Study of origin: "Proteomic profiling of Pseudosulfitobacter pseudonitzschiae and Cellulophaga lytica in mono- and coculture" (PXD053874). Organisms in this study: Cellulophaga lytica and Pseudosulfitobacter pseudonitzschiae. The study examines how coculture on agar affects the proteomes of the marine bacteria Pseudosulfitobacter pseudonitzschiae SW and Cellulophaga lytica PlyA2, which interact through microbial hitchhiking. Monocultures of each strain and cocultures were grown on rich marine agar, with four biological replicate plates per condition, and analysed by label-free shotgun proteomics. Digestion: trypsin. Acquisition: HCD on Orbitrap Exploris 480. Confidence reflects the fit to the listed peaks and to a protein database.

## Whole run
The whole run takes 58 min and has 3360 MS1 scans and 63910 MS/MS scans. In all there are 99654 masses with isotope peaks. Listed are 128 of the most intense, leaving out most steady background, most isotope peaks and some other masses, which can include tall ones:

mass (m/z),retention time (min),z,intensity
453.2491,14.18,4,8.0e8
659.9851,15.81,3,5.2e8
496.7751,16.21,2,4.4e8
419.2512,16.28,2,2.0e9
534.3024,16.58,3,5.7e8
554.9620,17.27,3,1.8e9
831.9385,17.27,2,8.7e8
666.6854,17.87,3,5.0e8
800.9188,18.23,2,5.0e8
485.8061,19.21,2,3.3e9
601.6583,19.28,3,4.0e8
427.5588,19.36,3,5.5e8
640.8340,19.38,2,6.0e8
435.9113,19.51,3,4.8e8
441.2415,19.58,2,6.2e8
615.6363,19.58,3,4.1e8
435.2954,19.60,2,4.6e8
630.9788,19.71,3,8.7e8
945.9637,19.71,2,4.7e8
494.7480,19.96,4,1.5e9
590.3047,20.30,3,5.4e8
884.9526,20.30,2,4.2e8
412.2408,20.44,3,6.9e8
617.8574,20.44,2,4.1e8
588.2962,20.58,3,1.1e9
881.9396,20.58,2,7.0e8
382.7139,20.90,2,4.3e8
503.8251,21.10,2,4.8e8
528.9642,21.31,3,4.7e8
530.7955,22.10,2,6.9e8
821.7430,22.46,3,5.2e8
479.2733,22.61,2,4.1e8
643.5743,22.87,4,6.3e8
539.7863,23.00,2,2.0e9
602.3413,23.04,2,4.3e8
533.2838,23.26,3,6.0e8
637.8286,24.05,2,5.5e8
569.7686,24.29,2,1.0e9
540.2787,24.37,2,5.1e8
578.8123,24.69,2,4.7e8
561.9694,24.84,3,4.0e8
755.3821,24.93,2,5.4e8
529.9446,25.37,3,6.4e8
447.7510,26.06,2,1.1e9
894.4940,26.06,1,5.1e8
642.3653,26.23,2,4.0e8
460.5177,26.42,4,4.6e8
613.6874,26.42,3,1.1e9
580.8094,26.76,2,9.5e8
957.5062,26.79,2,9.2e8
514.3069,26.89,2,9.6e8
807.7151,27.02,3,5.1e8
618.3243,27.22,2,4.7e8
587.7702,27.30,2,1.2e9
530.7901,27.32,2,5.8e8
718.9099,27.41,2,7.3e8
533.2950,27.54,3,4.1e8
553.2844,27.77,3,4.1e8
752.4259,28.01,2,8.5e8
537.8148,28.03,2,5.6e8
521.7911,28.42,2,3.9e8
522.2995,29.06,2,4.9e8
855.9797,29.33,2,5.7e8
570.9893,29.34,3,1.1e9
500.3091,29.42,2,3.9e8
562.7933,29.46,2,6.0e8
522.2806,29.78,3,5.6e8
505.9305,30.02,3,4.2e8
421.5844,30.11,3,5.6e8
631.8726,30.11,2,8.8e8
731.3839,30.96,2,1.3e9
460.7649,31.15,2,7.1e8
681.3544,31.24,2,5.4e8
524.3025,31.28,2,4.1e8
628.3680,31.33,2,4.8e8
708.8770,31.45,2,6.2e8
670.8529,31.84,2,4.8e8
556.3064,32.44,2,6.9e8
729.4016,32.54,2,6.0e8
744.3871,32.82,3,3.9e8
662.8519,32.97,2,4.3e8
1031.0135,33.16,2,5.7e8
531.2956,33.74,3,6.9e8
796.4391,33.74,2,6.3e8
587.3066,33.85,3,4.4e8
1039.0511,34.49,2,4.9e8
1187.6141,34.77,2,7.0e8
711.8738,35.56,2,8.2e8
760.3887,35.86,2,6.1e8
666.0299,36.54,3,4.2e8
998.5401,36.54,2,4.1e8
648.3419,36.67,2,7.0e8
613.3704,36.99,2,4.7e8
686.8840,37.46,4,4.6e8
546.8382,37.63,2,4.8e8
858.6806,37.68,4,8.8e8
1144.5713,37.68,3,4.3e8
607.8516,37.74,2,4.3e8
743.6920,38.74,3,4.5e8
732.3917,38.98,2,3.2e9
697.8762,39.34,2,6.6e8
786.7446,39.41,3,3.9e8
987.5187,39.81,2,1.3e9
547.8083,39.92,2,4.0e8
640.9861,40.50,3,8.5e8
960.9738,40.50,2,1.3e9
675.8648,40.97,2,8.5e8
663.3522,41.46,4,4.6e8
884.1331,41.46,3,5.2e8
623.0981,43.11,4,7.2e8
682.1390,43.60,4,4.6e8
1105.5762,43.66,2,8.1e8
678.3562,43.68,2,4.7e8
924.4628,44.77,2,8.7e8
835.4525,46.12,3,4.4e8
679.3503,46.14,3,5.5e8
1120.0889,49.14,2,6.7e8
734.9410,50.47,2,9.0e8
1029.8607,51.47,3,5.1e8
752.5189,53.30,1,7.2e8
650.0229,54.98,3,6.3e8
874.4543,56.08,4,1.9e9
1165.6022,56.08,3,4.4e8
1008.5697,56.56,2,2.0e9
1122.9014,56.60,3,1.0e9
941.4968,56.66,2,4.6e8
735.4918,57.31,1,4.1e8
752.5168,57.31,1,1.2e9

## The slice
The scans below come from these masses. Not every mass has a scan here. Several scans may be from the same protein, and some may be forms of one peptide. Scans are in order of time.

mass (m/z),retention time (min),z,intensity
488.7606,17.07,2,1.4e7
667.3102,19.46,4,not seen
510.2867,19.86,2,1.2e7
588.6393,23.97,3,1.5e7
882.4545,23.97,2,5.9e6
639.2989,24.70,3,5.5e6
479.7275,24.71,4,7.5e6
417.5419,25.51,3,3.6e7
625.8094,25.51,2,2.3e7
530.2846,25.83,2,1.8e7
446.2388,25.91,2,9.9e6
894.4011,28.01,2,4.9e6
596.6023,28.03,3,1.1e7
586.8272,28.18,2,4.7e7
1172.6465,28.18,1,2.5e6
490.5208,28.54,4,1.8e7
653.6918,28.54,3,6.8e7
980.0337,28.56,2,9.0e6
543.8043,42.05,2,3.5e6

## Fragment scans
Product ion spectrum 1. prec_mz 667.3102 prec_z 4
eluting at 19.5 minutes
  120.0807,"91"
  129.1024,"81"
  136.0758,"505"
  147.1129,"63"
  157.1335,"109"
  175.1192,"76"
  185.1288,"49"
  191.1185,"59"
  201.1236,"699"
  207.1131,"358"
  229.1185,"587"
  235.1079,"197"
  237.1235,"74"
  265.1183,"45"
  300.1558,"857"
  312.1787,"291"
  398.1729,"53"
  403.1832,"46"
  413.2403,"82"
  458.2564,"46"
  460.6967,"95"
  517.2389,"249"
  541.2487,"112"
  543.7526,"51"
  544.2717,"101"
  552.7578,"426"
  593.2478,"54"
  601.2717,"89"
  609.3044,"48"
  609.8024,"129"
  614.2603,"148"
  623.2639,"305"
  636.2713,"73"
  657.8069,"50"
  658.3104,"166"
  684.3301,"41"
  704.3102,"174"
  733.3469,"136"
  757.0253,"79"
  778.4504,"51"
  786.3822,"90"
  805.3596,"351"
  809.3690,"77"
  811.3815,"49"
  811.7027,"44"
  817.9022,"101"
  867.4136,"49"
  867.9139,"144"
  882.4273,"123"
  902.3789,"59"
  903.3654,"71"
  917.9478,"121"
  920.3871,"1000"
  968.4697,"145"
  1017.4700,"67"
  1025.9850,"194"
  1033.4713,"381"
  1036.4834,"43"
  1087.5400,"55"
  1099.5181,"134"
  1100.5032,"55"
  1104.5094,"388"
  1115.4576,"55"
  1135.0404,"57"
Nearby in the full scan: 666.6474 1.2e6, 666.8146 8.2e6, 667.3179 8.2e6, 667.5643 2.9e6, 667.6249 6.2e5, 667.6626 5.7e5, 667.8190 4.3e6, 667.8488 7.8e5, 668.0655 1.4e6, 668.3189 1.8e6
Putative peptide: AYYAFDTAESLDEHRKNHEANGK, 90%
Protein: Glutamate--tRNA ligase (gltX, F0RHB1)
Interpreted peaks:
  147.11 y(1)
  817.90 y(14)(2+)
  882.43 y(15)(2+)
  917.95 y(16)(2+)
  968.47 y(17)(2+)
  1025.99 y(18)(2+)
  684.33 y(18)(3+)
  1099.52 y(19)(2+)
  733.35 y(19)(3+)
  1135.04 y(20)(2+)
  757.03 y(20)(3+)
  811.38 y(21)(3+)
  235.11 b(2)
  398.17 b(3)
  129.10 y(1)-18
  1017.47 y(18)-17(2+)
  207.11 a(2)
  120.08 imm. F
  136.08 imm. Y
Likely co-fragmented peptide: DIAIDTYNDHR, charge 2, m/z 666.81; its peaks: y(1) 175.12, b(2) 229.12, b(3) 300.16, y(2) 312.18, b(4) 413.24, y(4) 541.25, y(5) 704.31, y(6) 805.36, y(7) 920.39, y(8) 1033.47, y(9) 1104.51

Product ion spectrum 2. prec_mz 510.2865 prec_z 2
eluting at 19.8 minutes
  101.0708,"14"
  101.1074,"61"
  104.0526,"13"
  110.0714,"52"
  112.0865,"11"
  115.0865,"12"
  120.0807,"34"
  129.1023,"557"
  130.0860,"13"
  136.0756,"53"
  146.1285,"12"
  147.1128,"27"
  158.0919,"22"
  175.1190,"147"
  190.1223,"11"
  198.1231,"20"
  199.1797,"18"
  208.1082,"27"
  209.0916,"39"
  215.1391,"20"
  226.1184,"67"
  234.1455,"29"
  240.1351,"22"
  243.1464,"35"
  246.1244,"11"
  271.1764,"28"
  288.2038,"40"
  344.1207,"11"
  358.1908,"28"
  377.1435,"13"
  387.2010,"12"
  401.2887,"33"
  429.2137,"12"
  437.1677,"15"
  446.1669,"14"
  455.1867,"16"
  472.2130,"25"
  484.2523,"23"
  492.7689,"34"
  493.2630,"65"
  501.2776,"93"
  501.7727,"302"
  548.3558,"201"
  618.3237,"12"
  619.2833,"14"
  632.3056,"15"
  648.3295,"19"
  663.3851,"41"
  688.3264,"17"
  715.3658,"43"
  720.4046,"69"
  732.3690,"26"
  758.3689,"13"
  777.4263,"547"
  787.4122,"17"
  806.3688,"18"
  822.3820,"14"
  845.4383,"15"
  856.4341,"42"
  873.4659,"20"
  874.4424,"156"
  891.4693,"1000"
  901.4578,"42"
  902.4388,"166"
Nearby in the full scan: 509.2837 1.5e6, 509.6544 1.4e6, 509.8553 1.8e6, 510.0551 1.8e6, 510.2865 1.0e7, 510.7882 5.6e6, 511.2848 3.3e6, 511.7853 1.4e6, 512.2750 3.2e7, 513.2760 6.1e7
Putative peptide: KNGGDFILR, 99%
Protein: Glutamate--tRNA ligase (gltX, F0RHB1)
Interpreted peaks:
  175.12 y(1)
  288.20 y(2)
  401.29 y(3)
  548.36 y(4)
  663.39 y(5)
  720.40 y(6)
  777.43 y(7)
  891.47 y(8)
  243.15 b(2)
  472.21 b(5)
  619.28 b(6)
  732.37 b(7)
  158.09 y(1)-17
  271.18 y(2)-17
  873.47 y(8)-18
  874.44 y(8)-17
  226.12 b(2)-17
  455.19 b(5)-17
  101.11 a(1)
  501.28 p-18(2+)
  501.77 p-17(2+)
  344.12 int(NGGD)
  377.14 int(GGDF)
  112.09 imm. R-17
  120.08 imm. F

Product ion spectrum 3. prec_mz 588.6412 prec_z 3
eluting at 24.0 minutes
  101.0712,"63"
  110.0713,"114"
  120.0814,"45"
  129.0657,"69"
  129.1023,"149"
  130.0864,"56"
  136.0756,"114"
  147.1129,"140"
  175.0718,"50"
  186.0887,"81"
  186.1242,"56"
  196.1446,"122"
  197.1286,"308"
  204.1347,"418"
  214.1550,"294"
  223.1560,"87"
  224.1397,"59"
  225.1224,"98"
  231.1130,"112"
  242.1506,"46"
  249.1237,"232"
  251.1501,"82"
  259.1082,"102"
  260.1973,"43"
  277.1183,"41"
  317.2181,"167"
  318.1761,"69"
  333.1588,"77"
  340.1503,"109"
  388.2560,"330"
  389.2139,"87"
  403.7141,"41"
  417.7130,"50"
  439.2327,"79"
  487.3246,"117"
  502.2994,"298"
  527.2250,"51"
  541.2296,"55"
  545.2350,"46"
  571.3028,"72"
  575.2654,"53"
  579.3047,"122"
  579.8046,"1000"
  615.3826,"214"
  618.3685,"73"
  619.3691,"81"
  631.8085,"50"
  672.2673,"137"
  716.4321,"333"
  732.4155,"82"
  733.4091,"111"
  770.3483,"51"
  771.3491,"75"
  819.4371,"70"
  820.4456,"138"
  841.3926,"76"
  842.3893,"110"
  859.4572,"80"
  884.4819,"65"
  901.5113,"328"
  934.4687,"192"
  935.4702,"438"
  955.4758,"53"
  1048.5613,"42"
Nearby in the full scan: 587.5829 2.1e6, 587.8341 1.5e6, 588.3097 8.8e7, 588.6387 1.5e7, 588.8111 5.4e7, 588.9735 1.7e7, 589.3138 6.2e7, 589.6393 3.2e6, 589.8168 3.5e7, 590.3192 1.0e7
Putative peptide: HLYKEYADELIANGK, 99%
Protein: Glutamate--tRNA ligase (gltX, F0RHB1)
Interpreted peaks:
  147.11 y(1)
  204.13 y(2)
  318.18 y(3)
  389.21 y(4)
  502.30 y(5)
  615.38 y(6)
  859.46 y(8)
  251.15 b(2)
  417.71 b(6)(2+)
  575.27 b(9)(2+)
  631.81 b(10)(2+)
  129.10 y(1)-18
  130.09 y(1)-17
  186.12 y(2)-18
  223.16 a(2)
  110.07 imm. H
  136.08 imm. Y
Likely co-fragmented peptide: QIDSNMVALGK, charge 2, m/z 588.31; its peaks: b(2) 242.15, y(3) 317.22, y(4) 388.26, y(5) 487.32, y(6) 618.37, y(8) 819.44, y(9) 934.47

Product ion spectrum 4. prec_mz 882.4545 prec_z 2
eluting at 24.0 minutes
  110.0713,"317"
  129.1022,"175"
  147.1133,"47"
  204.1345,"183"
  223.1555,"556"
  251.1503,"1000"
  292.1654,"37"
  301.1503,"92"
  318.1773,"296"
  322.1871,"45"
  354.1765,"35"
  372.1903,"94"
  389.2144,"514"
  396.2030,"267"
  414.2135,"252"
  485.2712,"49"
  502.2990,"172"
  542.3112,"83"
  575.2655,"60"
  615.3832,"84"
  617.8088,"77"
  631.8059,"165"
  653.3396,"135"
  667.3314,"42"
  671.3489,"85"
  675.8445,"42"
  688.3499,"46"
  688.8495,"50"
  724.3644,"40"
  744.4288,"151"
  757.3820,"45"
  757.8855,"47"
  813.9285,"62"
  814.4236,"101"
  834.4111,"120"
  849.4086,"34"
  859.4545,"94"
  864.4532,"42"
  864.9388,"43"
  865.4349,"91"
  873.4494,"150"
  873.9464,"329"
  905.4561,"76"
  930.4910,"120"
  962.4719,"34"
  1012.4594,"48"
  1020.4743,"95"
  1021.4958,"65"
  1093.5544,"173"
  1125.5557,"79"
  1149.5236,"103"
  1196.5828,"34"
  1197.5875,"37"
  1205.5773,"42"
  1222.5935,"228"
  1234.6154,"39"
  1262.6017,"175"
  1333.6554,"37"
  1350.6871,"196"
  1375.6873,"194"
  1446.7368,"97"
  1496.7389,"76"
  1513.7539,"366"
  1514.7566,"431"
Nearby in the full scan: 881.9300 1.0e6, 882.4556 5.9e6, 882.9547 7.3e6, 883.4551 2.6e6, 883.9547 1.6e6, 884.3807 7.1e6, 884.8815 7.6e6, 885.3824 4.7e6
Same neutral mass as scan 3, in a different charge state and at about the same time. Recurring here: scan 3's b(10)(2+), y(1), y(2), y(3), y(4), y(5), y(6) and y(8).
Putative peptide: HLYKEYADELIANGK, 99%
Protein: Glutamate--tRNA ligase (gltX, F0RHB1)
Interpreted peaks:
  147.11 y(1)
  204.13 y(2)
  318.18 y(3)
  389.21 y(4)
  502.30 y(5)
  615.38 y(6)
  744.43 y(7)
  859.45 y(8)
  930.49 y(9)
  1093.55 y(10)
  1222.59 y(11)
  1350.69 y(12)
  675.84 y(12)(2+)
  1513.75 y(13)
  757.38 y(13)(2+)
  813.93 y(14)(2+)
  251.15 b(2)
  414.21 b(3)
  542.31 b(4)
  671.35 b(5)
  834.41 b(6)
  905.46 b(7)
  1020.47 b(8)
  1149.52 b(9)
  575.27 b(9)(2+)
  1262.60 b(10)
  631.81 b(10)(2+)
  1375.69 b(11)
  688.35 b(11)(2+)
  1446.74 b(12)
  129.10 y(1)-18
  301.15 y(3)-17
  372.19 y(4)-17
  485.27 y(5)-17
  1205.58 y(11)-17
  1333.66 y(12)-17
  667.33 y(12)-17(2+)
  1496.74 y(13)-17
  396.20 b(3)-18
  653.34 b(5)-18
  223.16 a(2)
  1234.62 a(10)
  873.45 p-18(2+)
  873.95 p-17(2+)
  292.17 int(YK)
  110.07 imm. H
  688.85 b(11)(2+) isotope
  757.89 y(13)(2+) isotope
  814.42 y(14)(2+) isotope
  1514.76 y(13) isotope

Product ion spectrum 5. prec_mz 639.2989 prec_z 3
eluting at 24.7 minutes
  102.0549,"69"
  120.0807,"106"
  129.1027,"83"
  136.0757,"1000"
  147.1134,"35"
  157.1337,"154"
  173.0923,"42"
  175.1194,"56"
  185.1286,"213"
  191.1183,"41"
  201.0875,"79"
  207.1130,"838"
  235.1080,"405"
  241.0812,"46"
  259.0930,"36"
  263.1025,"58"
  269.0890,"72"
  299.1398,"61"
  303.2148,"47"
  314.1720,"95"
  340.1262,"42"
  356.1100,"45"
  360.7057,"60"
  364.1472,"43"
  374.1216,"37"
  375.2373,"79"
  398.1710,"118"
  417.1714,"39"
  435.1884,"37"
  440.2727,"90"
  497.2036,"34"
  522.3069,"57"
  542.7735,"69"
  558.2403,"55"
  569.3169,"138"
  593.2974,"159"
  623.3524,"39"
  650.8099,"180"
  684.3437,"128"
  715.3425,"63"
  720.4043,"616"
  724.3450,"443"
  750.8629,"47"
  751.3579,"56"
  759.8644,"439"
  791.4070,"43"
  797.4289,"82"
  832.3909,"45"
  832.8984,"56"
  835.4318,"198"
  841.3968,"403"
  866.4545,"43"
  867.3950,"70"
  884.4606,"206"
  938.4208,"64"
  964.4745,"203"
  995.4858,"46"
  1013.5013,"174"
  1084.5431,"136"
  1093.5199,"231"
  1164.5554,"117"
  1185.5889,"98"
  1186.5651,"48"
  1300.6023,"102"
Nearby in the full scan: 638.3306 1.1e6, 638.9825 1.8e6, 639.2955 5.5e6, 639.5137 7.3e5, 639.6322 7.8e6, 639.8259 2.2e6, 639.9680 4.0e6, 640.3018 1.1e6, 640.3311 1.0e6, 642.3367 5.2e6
Compared with scan 1, this peptide measures about 750.34 Da lighter. The peaks in common include that scan's b(2), b(3) and y(1). Moved by the same mass, divided by the ion's charge: that scan's y(16)(2+) to 542.77 (y(9)(2+) here), y(17)(2+) to 593.30 (y(10)(2+) here), y(18)(2+) to 650.81 (y(11)(2+) here), y(19)(2+) to 724.35 (y(12)(2+) here), y(20)(2+) to 759.86 (y(13)(2+) here).
Putative peptide: AYYAFDTAESLDEHRK, 99%
Protein: Glutamate--tRNA ligase (gltX, F0RHB1)
Interpreted peaks:
  147.11 y(1)
  303.21 y(2)
  440.27 y(3)
  569.32 y(4)
  684.34 y(5)
  797.43 y(6)
  884.46 y(7)
  1013.50 y(8)
  1084.54 y(9)
  542.77 y(9)(2+)
  1185.59 y(10)
  593.30 y(10)(2+)
  650.81 y(11)(2+)
  724.35 y(12)(2+)
  759.86 y(13)(2+)
  841.40 y(14)(2+)
  235.11 b(2)
  398.17 b(3)
  129.10 y(1)-18
  866.45 y(7)-18
  995.49 y(8)-18
  715.34 y(12)-18(2+)
  750.86 y(13)-18(2+)
  751.36 y(13)-17(2+)
  832.39 y(14)-18(2+)
  207.11 a(2)
  173.09 int(TA)
  201.09 int(AE)
  263.10 int(FD)
  435.19 int(AFDT)
  497.20 int(YAFD)
  102.05 imm. E
  120.08 imm. F
  136.08 imm. Y
  832.90 y(14)-18(2+) isotope
Likely co-fragmented peptide: LAEEDPTFTVR, charge 2, m/z 639.32; its peaks: y(1) 175.12, b(2) 185.13, b(3) 314.17, y(3) 375.24, y(4) 522.31, b(5) 558.24, y(5) 623.35, y(6) 720.40, y(7) 835.43, y(8) 964.47, y(9) 1093.52, y(10) 1164.56

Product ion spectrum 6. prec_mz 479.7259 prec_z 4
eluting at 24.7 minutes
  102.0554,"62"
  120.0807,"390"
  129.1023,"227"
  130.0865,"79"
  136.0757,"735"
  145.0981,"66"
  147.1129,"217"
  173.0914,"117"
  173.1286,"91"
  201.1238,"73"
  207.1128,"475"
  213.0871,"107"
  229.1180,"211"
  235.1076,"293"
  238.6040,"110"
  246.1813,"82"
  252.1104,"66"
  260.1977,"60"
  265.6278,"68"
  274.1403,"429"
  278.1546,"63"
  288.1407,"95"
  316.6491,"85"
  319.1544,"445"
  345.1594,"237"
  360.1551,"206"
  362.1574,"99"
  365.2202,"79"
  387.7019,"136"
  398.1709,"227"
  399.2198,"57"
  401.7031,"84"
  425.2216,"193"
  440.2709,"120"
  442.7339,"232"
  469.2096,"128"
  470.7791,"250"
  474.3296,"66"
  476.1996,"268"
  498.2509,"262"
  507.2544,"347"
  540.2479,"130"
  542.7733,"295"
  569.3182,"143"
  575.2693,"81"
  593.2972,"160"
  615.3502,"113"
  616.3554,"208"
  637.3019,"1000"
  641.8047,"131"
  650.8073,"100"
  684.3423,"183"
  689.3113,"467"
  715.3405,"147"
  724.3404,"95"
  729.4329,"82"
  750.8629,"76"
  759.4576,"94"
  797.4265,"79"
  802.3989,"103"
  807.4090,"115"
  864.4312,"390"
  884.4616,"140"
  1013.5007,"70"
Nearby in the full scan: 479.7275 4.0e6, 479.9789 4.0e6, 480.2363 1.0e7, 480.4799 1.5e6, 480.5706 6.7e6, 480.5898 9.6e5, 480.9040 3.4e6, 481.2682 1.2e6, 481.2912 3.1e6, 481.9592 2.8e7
The same neutral mass as scan 5, in a different charge state and at about the same time. The peaks in common include scan 5's y(5), y(6), y(7), y(8), y(9)(2+), y(10)(2+), y(11)(2+) and y(12)(2+).
Putative peptide: AYYAFDTAESLDEHRK, 99%
Protein: Glutamate--tRNA ligase (gltX, F0RHB1)
Interpreted peaks:
  147.11 y(1)
  440.27 y(3)
  569.32 y(4)
  684.34 y(5)
  797.43 y(6)
  399.22 y(6)(2+)
  884.46 y(7)
  442.73 y(7)(2+)
  1013.50 y(8)
  507.25 y(8)(2+)
  542.77 y(9)(2+)
  593.30 y(10)(2+)
  650.81 y(11)(2+)
  724.34 y(12)(2+)
  235.11 b(2)
  398.17 b(3)
  469.21 b(4)
  129.10 y(1)-18
  130.09 y(1)-17
  498.25 y(8)-18(2+)
  641.80 y(11)-18(2+)
  715.34 y(12)-18(2+)
  750.86 y(13)-18(2+)
  207.11 a(2)
  145.10 int(TA-28)
  173.09 int(TA)
  173.13 int(SL-28)
  201.12 int(SL)
  229.12 int(LD)
  102.06 imm. E
  120.08 imm. F
  136.08 imm. Y
Likely co-fragmented peptide: SHHNVGGLPDFMK, charge 3, m/z 480.24; its peaks: y(2) 278.15, b(3) 362.16, y(3) 425.22, b(4) 476.20, y(4) 540.25, b(5) 575.27, y(5) 637.30, b(7) 689.31, b(8) 802.40, y(7) 807.41, y(8) 864.43

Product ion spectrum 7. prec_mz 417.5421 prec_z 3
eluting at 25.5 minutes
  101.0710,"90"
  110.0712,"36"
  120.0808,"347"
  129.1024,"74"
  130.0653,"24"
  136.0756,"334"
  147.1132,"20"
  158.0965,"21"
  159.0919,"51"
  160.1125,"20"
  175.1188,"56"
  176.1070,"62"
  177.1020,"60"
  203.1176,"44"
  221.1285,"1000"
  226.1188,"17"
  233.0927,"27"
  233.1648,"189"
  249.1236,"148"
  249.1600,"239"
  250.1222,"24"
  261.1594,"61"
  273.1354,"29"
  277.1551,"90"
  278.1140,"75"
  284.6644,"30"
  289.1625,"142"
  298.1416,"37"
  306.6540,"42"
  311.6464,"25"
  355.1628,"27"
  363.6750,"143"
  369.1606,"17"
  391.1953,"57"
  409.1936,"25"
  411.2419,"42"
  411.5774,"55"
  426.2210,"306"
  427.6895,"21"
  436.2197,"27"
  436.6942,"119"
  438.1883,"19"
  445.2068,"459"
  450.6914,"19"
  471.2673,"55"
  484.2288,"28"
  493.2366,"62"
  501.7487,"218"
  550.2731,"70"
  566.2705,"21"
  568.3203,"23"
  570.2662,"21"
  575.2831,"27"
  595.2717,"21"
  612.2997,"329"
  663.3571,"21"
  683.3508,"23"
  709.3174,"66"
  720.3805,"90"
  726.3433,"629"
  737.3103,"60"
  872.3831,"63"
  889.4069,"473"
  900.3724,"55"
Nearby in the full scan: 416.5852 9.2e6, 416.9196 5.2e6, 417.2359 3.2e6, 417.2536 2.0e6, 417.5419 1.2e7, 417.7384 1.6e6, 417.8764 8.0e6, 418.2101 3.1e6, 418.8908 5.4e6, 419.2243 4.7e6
Putative peptide: TFIYNWHNR, 99%
Protein: Glutamate--tRNA ligase (gltX, F0RHB1)
Interpreted peaks:
  175.12 y(1)
  289.16 y(2)
  426.22 y(3)
  612.30 y(4)
  306.65 y(4)(2+)
  726.34 y(5)
  363.68 y(5)(2+)
  889.41 y(6)
  445.21 y(6)(2+)
  501.75 y(7)(2+)
  575.28 y(8)(2+)
  249.12 b(2)
  409.19 y(3)-17
  595.27 y(4)-17
  298.14 y(4)-17(2+)
  709.32 y(5)-17
  355.16 y(5)-17(2+)
  872.38 y(6)-17
  436.69 y(6)-17(2+)
  493.24 y(7)-17(2+)
  221.13 a(2)
  233.16 int(FI-28)
  249.16 int(IY-28)
  261.16 int(FI)
  277.16 int(IY)
  278.11 int(YN)
  391.20 int(IYN)
  438.19 int(NWH)
  110.07 imm. H
  120.08 imm. F
  136.08 imm. Y
  159.09 imm. W

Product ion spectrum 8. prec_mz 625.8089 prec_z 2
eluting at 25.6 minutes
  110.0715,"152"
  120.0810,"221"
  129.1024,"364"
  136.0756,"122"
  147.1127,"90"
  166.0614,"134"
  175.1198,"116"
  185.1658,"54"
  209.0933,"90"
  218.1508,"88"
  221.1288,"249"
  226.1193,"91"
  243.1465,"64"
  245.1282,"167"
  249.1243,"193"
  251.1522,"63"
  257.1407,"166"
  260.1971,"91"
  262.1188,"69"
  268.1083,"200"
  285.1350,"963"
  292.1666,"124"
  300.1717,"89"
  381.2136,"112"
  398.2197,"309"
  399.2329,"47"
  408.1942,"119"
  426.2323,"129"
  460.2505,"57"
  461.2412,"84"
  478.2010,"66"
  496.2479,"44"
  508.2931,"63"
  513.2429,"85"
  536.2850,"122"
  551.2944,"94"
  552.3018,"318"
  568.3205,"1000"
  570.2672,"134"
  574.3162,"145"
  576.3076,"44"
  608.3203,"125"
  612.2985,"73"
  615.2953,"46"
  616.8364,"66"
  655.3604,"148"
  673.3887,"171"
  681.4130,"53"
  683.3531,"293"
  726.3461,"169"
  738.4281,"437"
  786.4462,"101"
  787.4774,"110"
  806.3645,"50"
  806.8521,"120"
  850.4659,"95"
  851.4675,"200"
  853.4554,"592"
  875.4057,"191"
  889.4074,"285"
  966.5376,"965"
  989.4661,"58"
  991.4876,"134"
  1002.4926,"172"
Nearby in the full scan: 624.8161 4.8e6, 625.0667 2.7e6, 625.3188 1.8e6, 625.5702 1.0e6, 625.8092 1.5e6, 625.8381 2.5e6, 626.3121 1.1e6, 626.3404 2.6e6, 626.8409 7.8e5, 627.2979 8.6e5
Same neutral mass as scan 7, at another charge and at about the same time. Shared peaks include that scan's b(2), y(1), y(4), y(5) and y(6).
Putative peptide: TFIYNWHNR, 99%
Protein: Glutamate--tRNA ligase (gltX, F0RHB1)
Interpreted peaks:
  175.12 y(1)
  612.30 y(4)
  726.35 y(5)
  889.41 y(6)
  1002.49 y(7)
  249.12 b(2)
  221.13 a(2)
  110.07 imm. H
  120.08 imm. F
  136.08 imm. Y
Likely co-fragmented peptide: FHLDGIPPAQR, charge 2, m/z 625.84; its peaks: b(2) 285.14, b(3) 398.22, y(5) 568.32, b(5) 570.27, b(6) 683.35, y(7) 738.43, y(8) 853.46, y(9) 966.54

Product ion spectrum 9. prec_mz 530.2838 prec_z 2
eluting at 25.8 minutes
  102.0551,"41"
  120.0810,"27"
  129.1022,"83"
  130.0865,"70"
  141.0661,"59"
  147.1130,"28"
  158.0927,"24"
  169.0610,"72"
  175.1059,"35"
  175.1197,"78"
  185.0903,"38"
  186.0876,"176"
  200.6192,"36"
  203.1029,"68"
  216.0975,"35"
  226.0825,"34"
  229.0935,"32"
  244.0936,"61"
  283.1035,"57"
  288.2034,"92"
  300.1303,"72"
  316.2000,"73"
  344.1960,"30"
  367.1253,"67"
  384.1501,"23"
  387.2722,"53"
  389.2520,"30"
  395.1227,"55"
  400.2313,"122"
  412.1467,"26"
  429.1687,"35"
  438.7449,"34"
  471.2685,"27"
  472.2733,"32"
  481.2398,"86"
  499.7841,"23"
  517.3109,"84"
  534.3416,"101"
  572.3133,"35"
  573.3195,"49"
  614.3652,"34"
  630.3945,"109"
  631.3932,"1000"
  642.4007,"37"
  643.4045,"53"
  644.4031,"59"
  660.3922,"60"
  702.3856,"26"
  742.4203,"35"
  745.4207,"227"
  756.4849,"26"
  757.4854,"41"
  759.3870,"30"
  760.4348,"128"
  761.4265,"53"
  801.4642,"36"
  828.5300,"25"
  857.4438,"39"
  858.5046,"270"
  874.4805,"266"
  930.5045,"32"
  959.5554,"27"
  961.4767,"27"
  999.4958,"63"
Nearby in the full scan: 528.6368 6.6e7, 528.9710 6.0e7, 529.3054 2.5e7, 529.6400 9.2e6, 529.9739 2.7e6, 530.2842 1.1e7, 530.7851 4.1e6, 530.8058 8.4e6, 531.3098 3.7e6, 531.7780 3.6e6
Putative peptide: ANNEPFVIR, 99%
Protein: Glutamate--tRNA ligase (gltX, F0RHB1)
Interpreted peaks:
  175.12 y(1)
  288.20 y(2)
  387.27 y(3)
  534.34 y(4)
  631.39 y(5)
  316.20 y(5)(2+)
  760.43 y(6)
  874.48 y(7)
  186.09 b(2)
  300.13 b(3)
  429.17 b(4)
  517.31 y(4)-17
  614.37 y(5)-17
  742.42 y(6)-18
  169.06 b(2)-17
  283.10 b(3)-17
  412.15 b(4)-17
  158.09 a(2)
  216.10 int(NE-28)
  226.08 int(NE-18)
  229.09 int(NN)
  244.09 int(NE)
  344.20 int(PFV)
  102.06 imm. E
  120.08 imm. F

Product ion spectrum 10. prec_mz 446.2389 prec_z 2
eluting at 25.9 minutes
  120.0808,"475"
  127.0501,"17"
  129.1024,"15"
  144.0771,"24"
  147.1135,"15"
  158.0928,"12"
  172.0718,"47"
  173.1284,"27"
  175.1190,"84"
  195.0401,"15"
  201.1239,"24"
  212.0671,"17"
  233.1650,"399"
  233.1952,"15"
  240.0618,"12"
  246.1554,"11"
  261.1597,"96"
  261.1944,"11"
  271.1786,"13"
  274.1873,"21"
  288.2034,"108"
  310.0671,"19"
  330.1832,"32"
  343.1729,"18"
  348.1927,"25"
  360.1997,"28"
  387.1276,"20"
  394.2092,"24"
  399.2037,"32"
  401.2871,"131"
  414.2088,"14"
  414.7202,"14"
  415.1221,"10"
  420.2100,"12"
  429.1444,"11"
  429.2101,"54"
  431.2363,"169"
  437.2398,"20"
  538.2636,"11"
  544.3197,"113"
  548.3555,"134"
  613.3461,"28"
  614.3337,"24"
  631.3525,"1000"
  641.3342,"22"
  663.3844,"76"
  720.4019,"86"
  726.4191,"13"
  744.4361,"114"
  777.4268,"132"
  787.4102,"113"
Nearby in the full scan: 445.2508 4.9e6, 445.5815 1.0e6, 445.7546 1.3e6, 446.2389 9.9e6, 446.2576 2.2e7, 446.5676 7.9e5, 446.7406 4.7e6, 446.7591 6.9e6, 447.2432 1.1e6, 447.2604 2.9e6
Against scan 2, this peptide measures about 128.10 Da lighter. The peaks in common include that scan's y(1), y(2), y(3), y(4), y(5), y(6) and y(7).
Putative peptide: NGGDFILR, 99%
Protein: Glutamate--tRNA ligase (gltX, F0RHB1)
Interpreted peaks:
  175.12 y(1)
  288.20 y(2)
  401.29 y(3)
  548.36 y(4)
  663.38 y(5)
  720.40 y(6)
  777.43 y(7)
  172.07 b(2)
  158.09 y(1)-17
  271.18 y(2)-17
  212.07 b(3)-17
  144.08 a(2)
  120.08 imm. F
Likely co-fragmented peptide: FLSLANAR, charge 2, m/z 446.26; its peaks: y(2) 246.16, b(2) 261.16, b(3) 348.19, y(3) 360.20, y(4) 431.24, y(5) 544.32, y(6) 631.35, y(7) 744.44

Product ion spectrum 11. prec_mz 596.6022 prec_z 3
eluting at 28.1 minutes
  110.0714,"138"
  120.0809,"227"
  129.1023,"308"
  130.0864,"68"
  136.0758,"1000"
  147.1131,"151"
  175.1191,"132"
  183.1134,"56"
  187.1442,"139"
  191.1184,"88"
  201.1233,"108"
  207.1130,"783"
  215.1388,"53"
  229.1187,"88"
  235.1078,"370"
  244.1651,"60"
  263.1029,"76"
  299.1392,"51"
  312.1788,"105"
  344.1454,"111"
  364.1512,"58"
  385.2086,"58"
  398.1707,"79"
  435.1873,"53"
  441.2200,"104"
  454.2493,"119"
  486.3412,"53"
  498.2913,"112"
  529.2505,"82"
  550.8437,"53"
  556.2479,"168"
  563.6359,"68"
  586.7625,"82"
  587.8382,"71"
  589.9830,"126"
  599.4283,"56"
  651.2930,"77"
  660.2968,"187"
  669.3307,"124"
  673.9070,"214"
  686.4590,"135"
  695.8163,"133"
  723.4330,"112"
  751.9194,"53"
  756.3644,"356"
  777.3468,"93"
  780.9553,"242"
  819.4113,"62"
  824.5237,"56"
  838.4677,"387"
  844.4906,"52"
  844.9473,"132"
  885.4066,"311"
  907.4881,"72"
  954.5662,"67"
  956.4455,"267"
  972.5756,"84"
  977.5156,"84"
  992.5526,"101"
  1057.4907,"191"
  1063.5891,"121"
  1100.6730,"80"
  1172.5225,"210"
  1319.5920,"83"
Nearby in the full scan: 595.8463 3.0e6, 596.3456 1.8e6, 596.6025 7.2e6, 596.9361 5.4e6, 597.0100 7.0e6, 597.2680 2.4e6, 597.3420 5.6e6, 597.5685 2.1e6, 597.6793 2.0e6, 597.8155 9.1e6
Compared with scan 6, the neutral mass is about 128.09 Da lighter. The peaks in common include that scan's b(2) and b(3). Moved by the same mass: scan 6's y(3) to 312.18 (y(2) here), y(4) to 441.22 (y(3) here), y(5) to 556.25 (y(4) here), y(6) to 669.33 (y(5) here), y(7) to 756.36 (y(6) here).
Putative peptide: AYYAFDTAESLDEHR, 99%
Protein: Glutamate--tRNA ligase (gltX, F0RHB1)
Interpreted peaks:
  175.12 y(1)
  312.18 y(2)
  441.22 y(3)
  556.25 y(4)
  669.33 y(5)
  756.36 y(6)
  885.41 y(7)
  956.45 y(8)
  1057.49 y(9)
  529.25 y(9)(2+)
  1172.52 y(10)
  586.76 y(10)(2+)
  1319.59 y(11)
  660.30 y(11)(2+)
  695.82 y(12)(2+)
  777.35 y(13)(2+)
  235.11 b(2)
  398.17 b(3)
  651.29 y(11)-18(2+)
  207.11 a(2)
  183.11 int(SL-18)
  201.12 int(SL)
  229.12 int(LD)
  263.10 int(FD)
  364.15 int(FDT)
  435.19 int(AFDT)
  110.07 imm. H
  120.08 imm. F
  136.08 imm. Y

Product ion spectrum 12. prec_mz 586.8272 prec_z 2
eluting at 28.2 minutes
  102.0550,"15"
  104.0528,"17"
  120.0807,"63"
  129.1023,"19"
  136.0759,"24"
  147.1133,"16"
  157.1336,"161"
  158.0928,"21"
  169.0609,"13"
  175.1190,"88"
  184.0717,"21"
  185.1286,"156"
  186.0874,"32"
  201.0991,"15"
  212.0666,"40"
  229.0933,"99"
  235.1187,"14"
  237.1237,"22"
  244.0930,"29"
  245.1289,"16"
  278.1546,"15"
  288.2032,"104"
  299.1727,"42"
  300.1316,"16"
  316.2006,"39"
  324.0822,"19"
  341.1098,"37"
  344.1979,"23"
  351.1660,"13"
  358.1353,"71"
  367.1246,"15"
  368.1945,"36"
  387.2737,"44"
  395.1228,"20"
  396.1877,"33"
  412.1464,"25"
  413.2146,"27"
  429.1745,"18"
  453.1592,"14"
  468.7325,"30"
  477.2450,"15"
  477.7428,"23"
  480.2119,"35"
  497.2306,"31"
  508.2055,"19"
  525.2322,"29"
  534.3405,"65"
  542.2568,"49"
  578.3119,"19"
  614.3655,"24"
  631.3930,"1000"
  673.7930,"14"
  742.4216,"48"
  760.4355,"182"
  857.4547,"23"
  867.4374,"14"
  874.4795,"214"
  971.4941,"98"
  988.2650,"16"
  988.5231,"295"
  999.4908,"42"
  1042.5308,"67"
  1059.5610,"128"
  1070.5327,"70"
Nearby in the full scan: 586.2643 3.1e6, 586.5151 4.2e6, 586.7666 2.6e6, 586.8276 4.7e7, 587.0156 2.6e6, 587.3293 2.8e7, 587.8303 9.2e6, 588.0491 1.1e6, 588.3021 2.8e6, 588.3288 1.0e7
Against scan 9, the neutral mass is about 113.09 Da heavier. The peaks in common include that scan's y(1), y(2), y(3), y(4), y(5), y(5)(2+), y(6) and y(7). Moved by the same mass: scan 9's b(2) to 299.17 (b(3) here), b(3) to 413.21 (b(4) here), b(4) to 542.26 (b(5) here).
Putative peptide: LANNEPFVIR, 99%
Protein: Glutamate--tRNA ligase (gltX, F0RHB1)
Interpreted peaks:
  175.12 y(1)
  288.20 y(2)
  387.27 y(3)
  534.34 y(4)
  631.39 y(5)
  316.20 y(5)(2+)
  760.44 y(6)
  874.48 y(7)
  988.52 y(8)
  1059.56 y(9)
  185.13 b(2)
  299.17 b(3)
  413.21 b(4)
  542.26 b(5)
  158.09 y(1)-17
  614.37 y(5)-17
  742.42 y(6)-18
  857.45 y(7)-17
  971.49 y(8)-17
  1042.53 y(9)-17
  396.19 b(4)-17
  525.23 b(5)-17
  867.44 b(8)-18
  157.13 a(2)
  578.31 p-17(2+)
  186.09 int(AN)
  201.10 int(NN-28)
  229.09 int(NN)
  244.09 int(NE)
  245.13 int(PF)
  300.13 int(ANN)
  344.20 int(PFV)
  358.14 int(NNE)
  429.17 int(ANNE)
  102.06 imm. E
  120.08 imm. F

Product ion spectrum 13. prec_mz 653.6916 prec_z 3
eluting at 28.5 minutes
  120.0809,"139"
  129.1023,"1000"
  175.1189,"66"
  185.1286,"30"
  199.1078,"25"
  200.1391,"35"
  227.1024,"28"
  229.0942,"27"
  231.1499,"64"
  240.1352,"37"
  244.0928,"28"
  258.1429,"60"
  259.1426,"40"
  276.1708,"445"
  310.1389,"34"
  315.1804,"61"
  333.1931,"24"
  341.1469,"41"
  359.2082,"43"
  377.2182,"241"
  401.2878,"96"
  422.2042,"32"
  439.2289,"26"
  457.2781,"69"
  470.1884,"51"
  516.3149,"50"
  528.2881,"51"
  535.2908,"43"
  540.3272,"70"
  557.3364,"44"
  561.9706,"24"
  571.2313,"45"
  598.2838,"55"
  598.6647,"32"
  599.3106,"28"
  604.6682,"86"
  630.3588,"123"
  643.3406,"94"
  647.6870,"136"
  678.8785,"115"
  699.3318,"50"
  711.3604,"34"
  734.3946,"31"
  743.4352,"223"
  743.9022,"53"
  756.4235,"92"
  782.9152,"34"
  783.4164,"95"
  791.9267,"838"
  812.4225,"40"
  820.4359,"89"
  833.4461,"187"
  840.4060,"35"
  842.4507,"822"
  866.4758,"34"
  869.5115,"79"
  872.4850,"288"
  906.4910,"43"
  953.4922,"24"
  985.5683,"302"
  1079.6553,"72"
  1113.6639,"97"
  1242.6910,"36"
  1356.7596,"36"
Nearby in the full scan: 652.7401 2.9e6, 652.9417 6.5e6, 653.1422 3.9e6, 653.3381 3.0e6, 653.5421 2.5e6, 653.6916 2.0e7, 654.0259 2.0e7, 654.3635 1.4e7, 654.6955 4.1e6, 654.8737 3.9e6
Putative peptide: FKTPENEKLELNDIIR, 99%
Protein: Glutamate--tRNA ligase (gltX, F0RHB1)
Interpreted peaks:
  175.12 y(1)
  401.29 y(3)
  516.31 y(4)
  630.36 y(5)
  743.44 y(6)
  872.49 y(7)
  985.57 y(8)
  1113.66 y(9)
  557.34 y(9)(2+)
  1356.76 y(11)
  678.88 y(11)(2+)
  791.93 y(13)(2+)
  528.29 y(13)(3+)
  842.45 y(14)(2+)
  561.97 y(14)(3+)
  906.49 y(15)(2+)
  604.67 y(15)(3+)
  276.17 b(2)
  377.22 b(3)
  734.39 y(12)-18(2+)
  782.92 y(13)-18(2+)
  783.42 y(13)-17(2+)
  833.45 y(14)-18(2+)
  259.14 b(2)-17
  359.21 b(3)-18
  535.29 b(9)-18(2+)
  647.69 p-18(3+)
  199.11 int(TP)
  227.10 int(PE)
  240.14 int(EK-18)
  244.09 int(EN)
  258.14 int(EK)
  341.15 int(PEN)
  470.19 int(PENE)
  598.28 int(PENEK)
  120.08 imm. F

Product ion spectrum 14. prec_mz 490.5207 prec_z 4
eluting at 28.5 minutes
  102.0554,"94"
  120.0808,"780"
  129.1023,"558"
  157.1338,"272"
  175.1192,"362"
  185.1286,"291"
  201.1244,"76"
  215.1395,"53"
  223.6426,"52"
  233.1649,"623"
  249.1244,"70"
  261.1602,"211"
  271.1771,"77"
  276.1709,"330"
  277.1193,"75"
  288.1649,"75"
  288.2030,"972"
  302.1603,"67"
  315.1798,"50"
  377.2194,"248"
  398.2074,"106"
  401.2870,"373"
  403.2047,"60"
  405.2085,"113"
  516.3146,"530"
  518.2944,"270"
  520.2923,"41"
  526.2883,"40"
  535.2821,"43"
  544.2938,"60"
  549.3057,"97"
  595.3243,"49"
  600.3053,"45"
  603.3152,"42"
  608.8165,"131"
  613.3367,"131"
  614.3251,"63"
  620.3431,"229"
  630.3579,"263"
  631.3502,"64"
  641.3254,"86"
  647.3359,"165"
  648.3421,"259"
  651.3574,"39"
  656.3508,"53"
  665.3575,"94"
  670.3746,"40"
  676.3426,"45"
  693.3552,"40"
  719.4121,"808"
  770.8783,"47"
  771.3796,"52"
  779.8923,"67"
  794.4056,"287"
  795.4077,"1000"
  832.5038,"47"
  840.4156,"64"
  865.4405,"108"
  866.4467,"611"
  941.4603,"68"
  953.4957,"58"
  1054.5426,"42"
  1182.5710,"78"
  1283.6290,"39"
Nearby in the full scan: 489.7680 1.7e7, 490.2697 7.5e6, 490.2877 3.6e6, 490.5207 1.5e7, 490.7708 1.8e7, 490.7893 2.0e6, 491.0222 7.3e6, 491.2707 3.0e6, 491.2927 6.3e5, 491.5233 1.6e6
The same neutral mass as scan 13, at another charge and at about the same time. The peaks in common include scan 13's b(2), b(3), y(1), y(3), y(4) and y(5).
Putative peptide: FKTPENEKLELNDIIR, 98%
Protein: Glutamate--tRNA ligase (gltX, F0RHB1)
Interpreted peaks:
  175.12 y(1)
  288.20 y(2)
  401.29 y(3)
  516.31 y(4)
  630.36 y(5)
  276.17 b(2)
  377.22 b(3)
  603.32 b(5)
  302.16 b(5)(2+)
  544.29 b(9)(2+)
  608.82 b(10)(2+)
  665.36 b(11)(2+)
  779.89 b(13)(2+)
  271.18 y(2)-17
  613.34 y(5)-17
  600.31 b(10)-17(2+)
  656.35 b(11)-18(2+)
  771.38 b(13)-17(2+)
  102.06 imm. E
  120.08 imm. F

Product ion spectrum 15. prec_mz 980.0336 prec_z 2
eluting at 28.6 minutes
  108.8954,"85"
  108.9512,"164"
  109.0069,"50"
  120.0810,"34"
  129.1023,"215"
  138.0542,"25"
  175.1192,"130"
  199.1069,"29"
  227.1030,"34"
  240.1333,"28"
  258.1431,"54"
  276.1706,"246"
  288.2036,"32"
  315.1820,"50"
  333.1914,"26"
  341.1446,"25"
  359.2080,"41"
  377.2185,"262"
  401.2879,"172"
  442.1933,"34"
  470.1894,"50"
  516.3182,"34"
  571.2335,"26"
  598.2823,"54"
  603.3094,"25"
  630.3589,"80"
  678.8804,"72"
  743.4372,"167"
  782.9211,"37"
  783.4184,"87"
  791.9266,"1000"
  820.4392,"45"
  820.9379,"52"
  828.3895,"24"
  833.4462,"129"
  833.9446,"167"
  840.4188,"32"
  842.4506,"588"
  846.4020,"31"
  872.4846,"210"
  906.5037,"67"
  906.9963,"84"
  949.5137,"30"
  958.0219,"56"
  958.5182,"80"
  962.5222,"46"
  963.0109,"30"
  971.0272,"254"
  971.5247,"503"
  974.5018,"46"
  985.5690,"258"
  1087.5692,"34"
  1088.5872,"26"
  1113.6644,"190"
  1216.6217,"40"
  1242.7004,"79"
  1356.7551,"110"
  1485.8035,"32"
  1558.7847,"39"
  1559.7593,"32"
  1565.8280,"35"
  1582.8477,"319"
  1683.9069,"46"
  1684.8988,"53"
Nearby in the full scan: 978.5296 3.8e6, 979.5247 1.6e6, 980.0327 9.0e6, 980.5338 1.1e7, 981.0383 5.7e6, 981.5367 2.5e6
Same neutral mass as scan 13, at another charge and at about the same time. Shared peaks include that scan's y(7), y(8), y(9), y(11), y(11)(2+), y(13)(2+), y(14)(2+) and y(15)(2+).
Putative peptide: FKTPENEKLELNDIIR, 99%
Protein: Glutamate--tRNA ligase (gltX, F0RHB1)
Interpreted peaks:
  175.12 y(1)
  288.20 y(2)
  401.29 y(3)
  516.32 y(4)
  630.36 y(5)
  743.44 y(6)
  872.48 y(7)
  985.57 y(8)
  1113.66 y(9)
  1242.70 y(10)
  1356.76 y(11)
  678.88 y(11)(2+)
  1485.80 y(12)
  1582.85 y(13)
  791.93 y(13)(2+)
  1683.91 y(14)
  842.45 y(14)(2+)
  906.50 y(15)(2+)
  276.17 b(2)
  377.22 b(3)
  603.31 b(5)
  846.40 b(7)
  974.50 b(8)
  1087.57 b(9)
  1216.62 b(10)
  1558.78 b(13)
  1565.83 y(13)-17
  782.92 y(13)-18(2+)
  783.42 y(13)-17(2+)
  833.45 y(14)-18(2+)
  833.94 y(14)-17(2+)
  359.21 b(3)-18
  828.39 b(7)-18
  971.03 p-18(2+)
  971.52 p-17(2+)
  199.11 int(TP)
  227.10 int(PE)
  240.13 int(EK-18)
  258.14 int(EK)
  341.14 int(PEN)
  442.19 int(TPEN)
  470.19 int(PENE)
  598.28 int(PENEK)
  120.08 imm. F
  1684.90 y(14) isotope

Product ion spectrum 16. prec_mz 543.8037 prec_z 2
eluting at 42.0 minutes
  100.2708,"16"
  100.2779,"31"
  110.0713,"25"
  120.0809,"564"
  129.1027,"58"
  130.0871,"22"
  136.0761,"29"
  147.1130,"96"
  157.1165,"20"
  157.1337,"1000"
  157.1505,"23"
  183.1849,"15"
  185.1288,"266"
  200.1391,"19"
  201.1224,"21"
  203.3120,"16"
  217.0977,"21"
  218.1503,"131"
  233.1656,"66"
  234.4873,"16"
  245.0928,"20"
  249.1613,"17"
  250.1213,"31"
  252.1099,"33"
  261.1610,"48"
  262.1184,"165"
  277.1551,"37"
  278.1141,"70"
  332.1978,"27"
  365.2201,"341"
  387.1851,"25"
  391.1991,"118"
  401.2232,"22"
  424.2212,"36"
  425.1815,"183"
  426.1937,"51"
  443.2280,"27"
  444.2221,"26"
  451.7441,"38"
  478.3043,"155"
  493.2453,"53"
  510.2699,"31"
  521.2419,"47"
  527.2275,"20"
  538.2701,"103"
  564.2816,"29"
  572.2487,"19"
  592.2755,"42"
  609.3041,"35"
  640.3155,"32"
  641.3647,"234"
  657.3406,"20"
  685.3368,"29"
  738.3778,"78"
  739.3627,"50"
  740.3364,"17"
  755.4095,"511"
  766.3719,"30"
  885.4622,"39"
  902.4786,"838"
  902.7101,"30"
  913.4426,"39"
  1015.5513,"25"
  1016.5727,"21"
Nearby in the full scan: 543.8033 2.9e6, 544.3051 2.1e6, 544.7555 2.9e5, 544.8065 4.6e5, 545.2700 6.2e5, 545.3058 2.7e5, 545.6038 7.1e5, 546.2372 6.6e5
Putative peptide: ALFNYLFAK, 99%
Protein: Glutamate--tRNA ligase (gltX, F0RHB1)
Interpreted peaks:
  147.11 y(1)
  218.15 y(2)
  365.22 y(3)
  478.30 y(4)
  641.36 y(5)
  755.41 y(6)
  902.48 y(7)
  451.74 y(7)(2+)
  185.13 b(2)
  332.20 b(3)
  609.30 b(5)
  129.10 y(1)-18
  130.09 y(1)-17
  200.14 y(2)-18
  201.12 y(2)-17
  738.38 y(6)-17
  443.23 y(7)-17(2+)
  592.28 b(5)-17
  157.13 a(2)
  233.17 int(LF-28)
  249.16 int(YL-28)
  250.12 int(NY-28)
  261.16 int(LF)
  262.12 int(FN)
  277.16 int(YL)
  278.11 int(NY)
  391.20 int(NYL)
  424.22 int(YLF)
  425.18 int(FNY)
  538.27 int(LFNY)
  120.08 imm. F
  136.08 imm. Y

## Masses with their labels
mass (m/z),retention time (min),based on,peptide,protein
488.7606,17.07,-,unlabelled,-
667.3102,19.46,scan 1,AYYAFDTAESLDEHRKNHEANGK,gltX
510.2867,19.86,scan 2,KNGGDFILR,gltX
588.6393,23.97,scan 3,HLYKEYADELIANGK,gltX
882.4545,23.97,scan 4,HLYKEYADELIANGK,gltX
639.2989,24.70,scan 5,AYYAFDTAESLDEHRK,gltX
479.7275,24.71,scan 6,AYYAFDTAESLDEHRK,gltX
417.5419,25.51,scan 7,TFIYNWHNR,gltX
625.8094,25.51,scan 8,TFIYNWHNR,gltX
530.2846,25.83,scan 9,ANNEPFVIR,gltX
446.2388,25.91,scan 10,NGGDFILR,gltX
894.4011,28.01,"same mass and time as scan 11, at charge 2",AYYAFDTAESLDEHR,gltX
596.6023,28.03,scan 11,AYYAFDTAESLDEHR,gltX
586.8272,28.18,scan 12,LANNEPFVIR,gltX
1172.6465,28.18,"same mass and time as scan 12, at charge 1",LANNEPFVIR,gltX
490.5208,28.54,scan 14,FKTPENEKLELNDIIR,gltX
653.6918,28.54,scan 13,FKTPENEKLELNDIIR,gltX
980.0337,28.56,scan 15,FKTPENEKLELNDIIR,gltX
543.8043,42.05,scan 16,ALFNYLFAK,gltX

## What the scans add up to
- Scans 1, 2, 3, 4, 5, 6, 7, 8, 9, 10, 11, 12, 13, 14, 15 and 16: 11 peptides of Glutamate--tRNA ligase (gltX, F0RHB1). These scans cover residues 25-42, 90-136 and 154-179 of its 503 residues.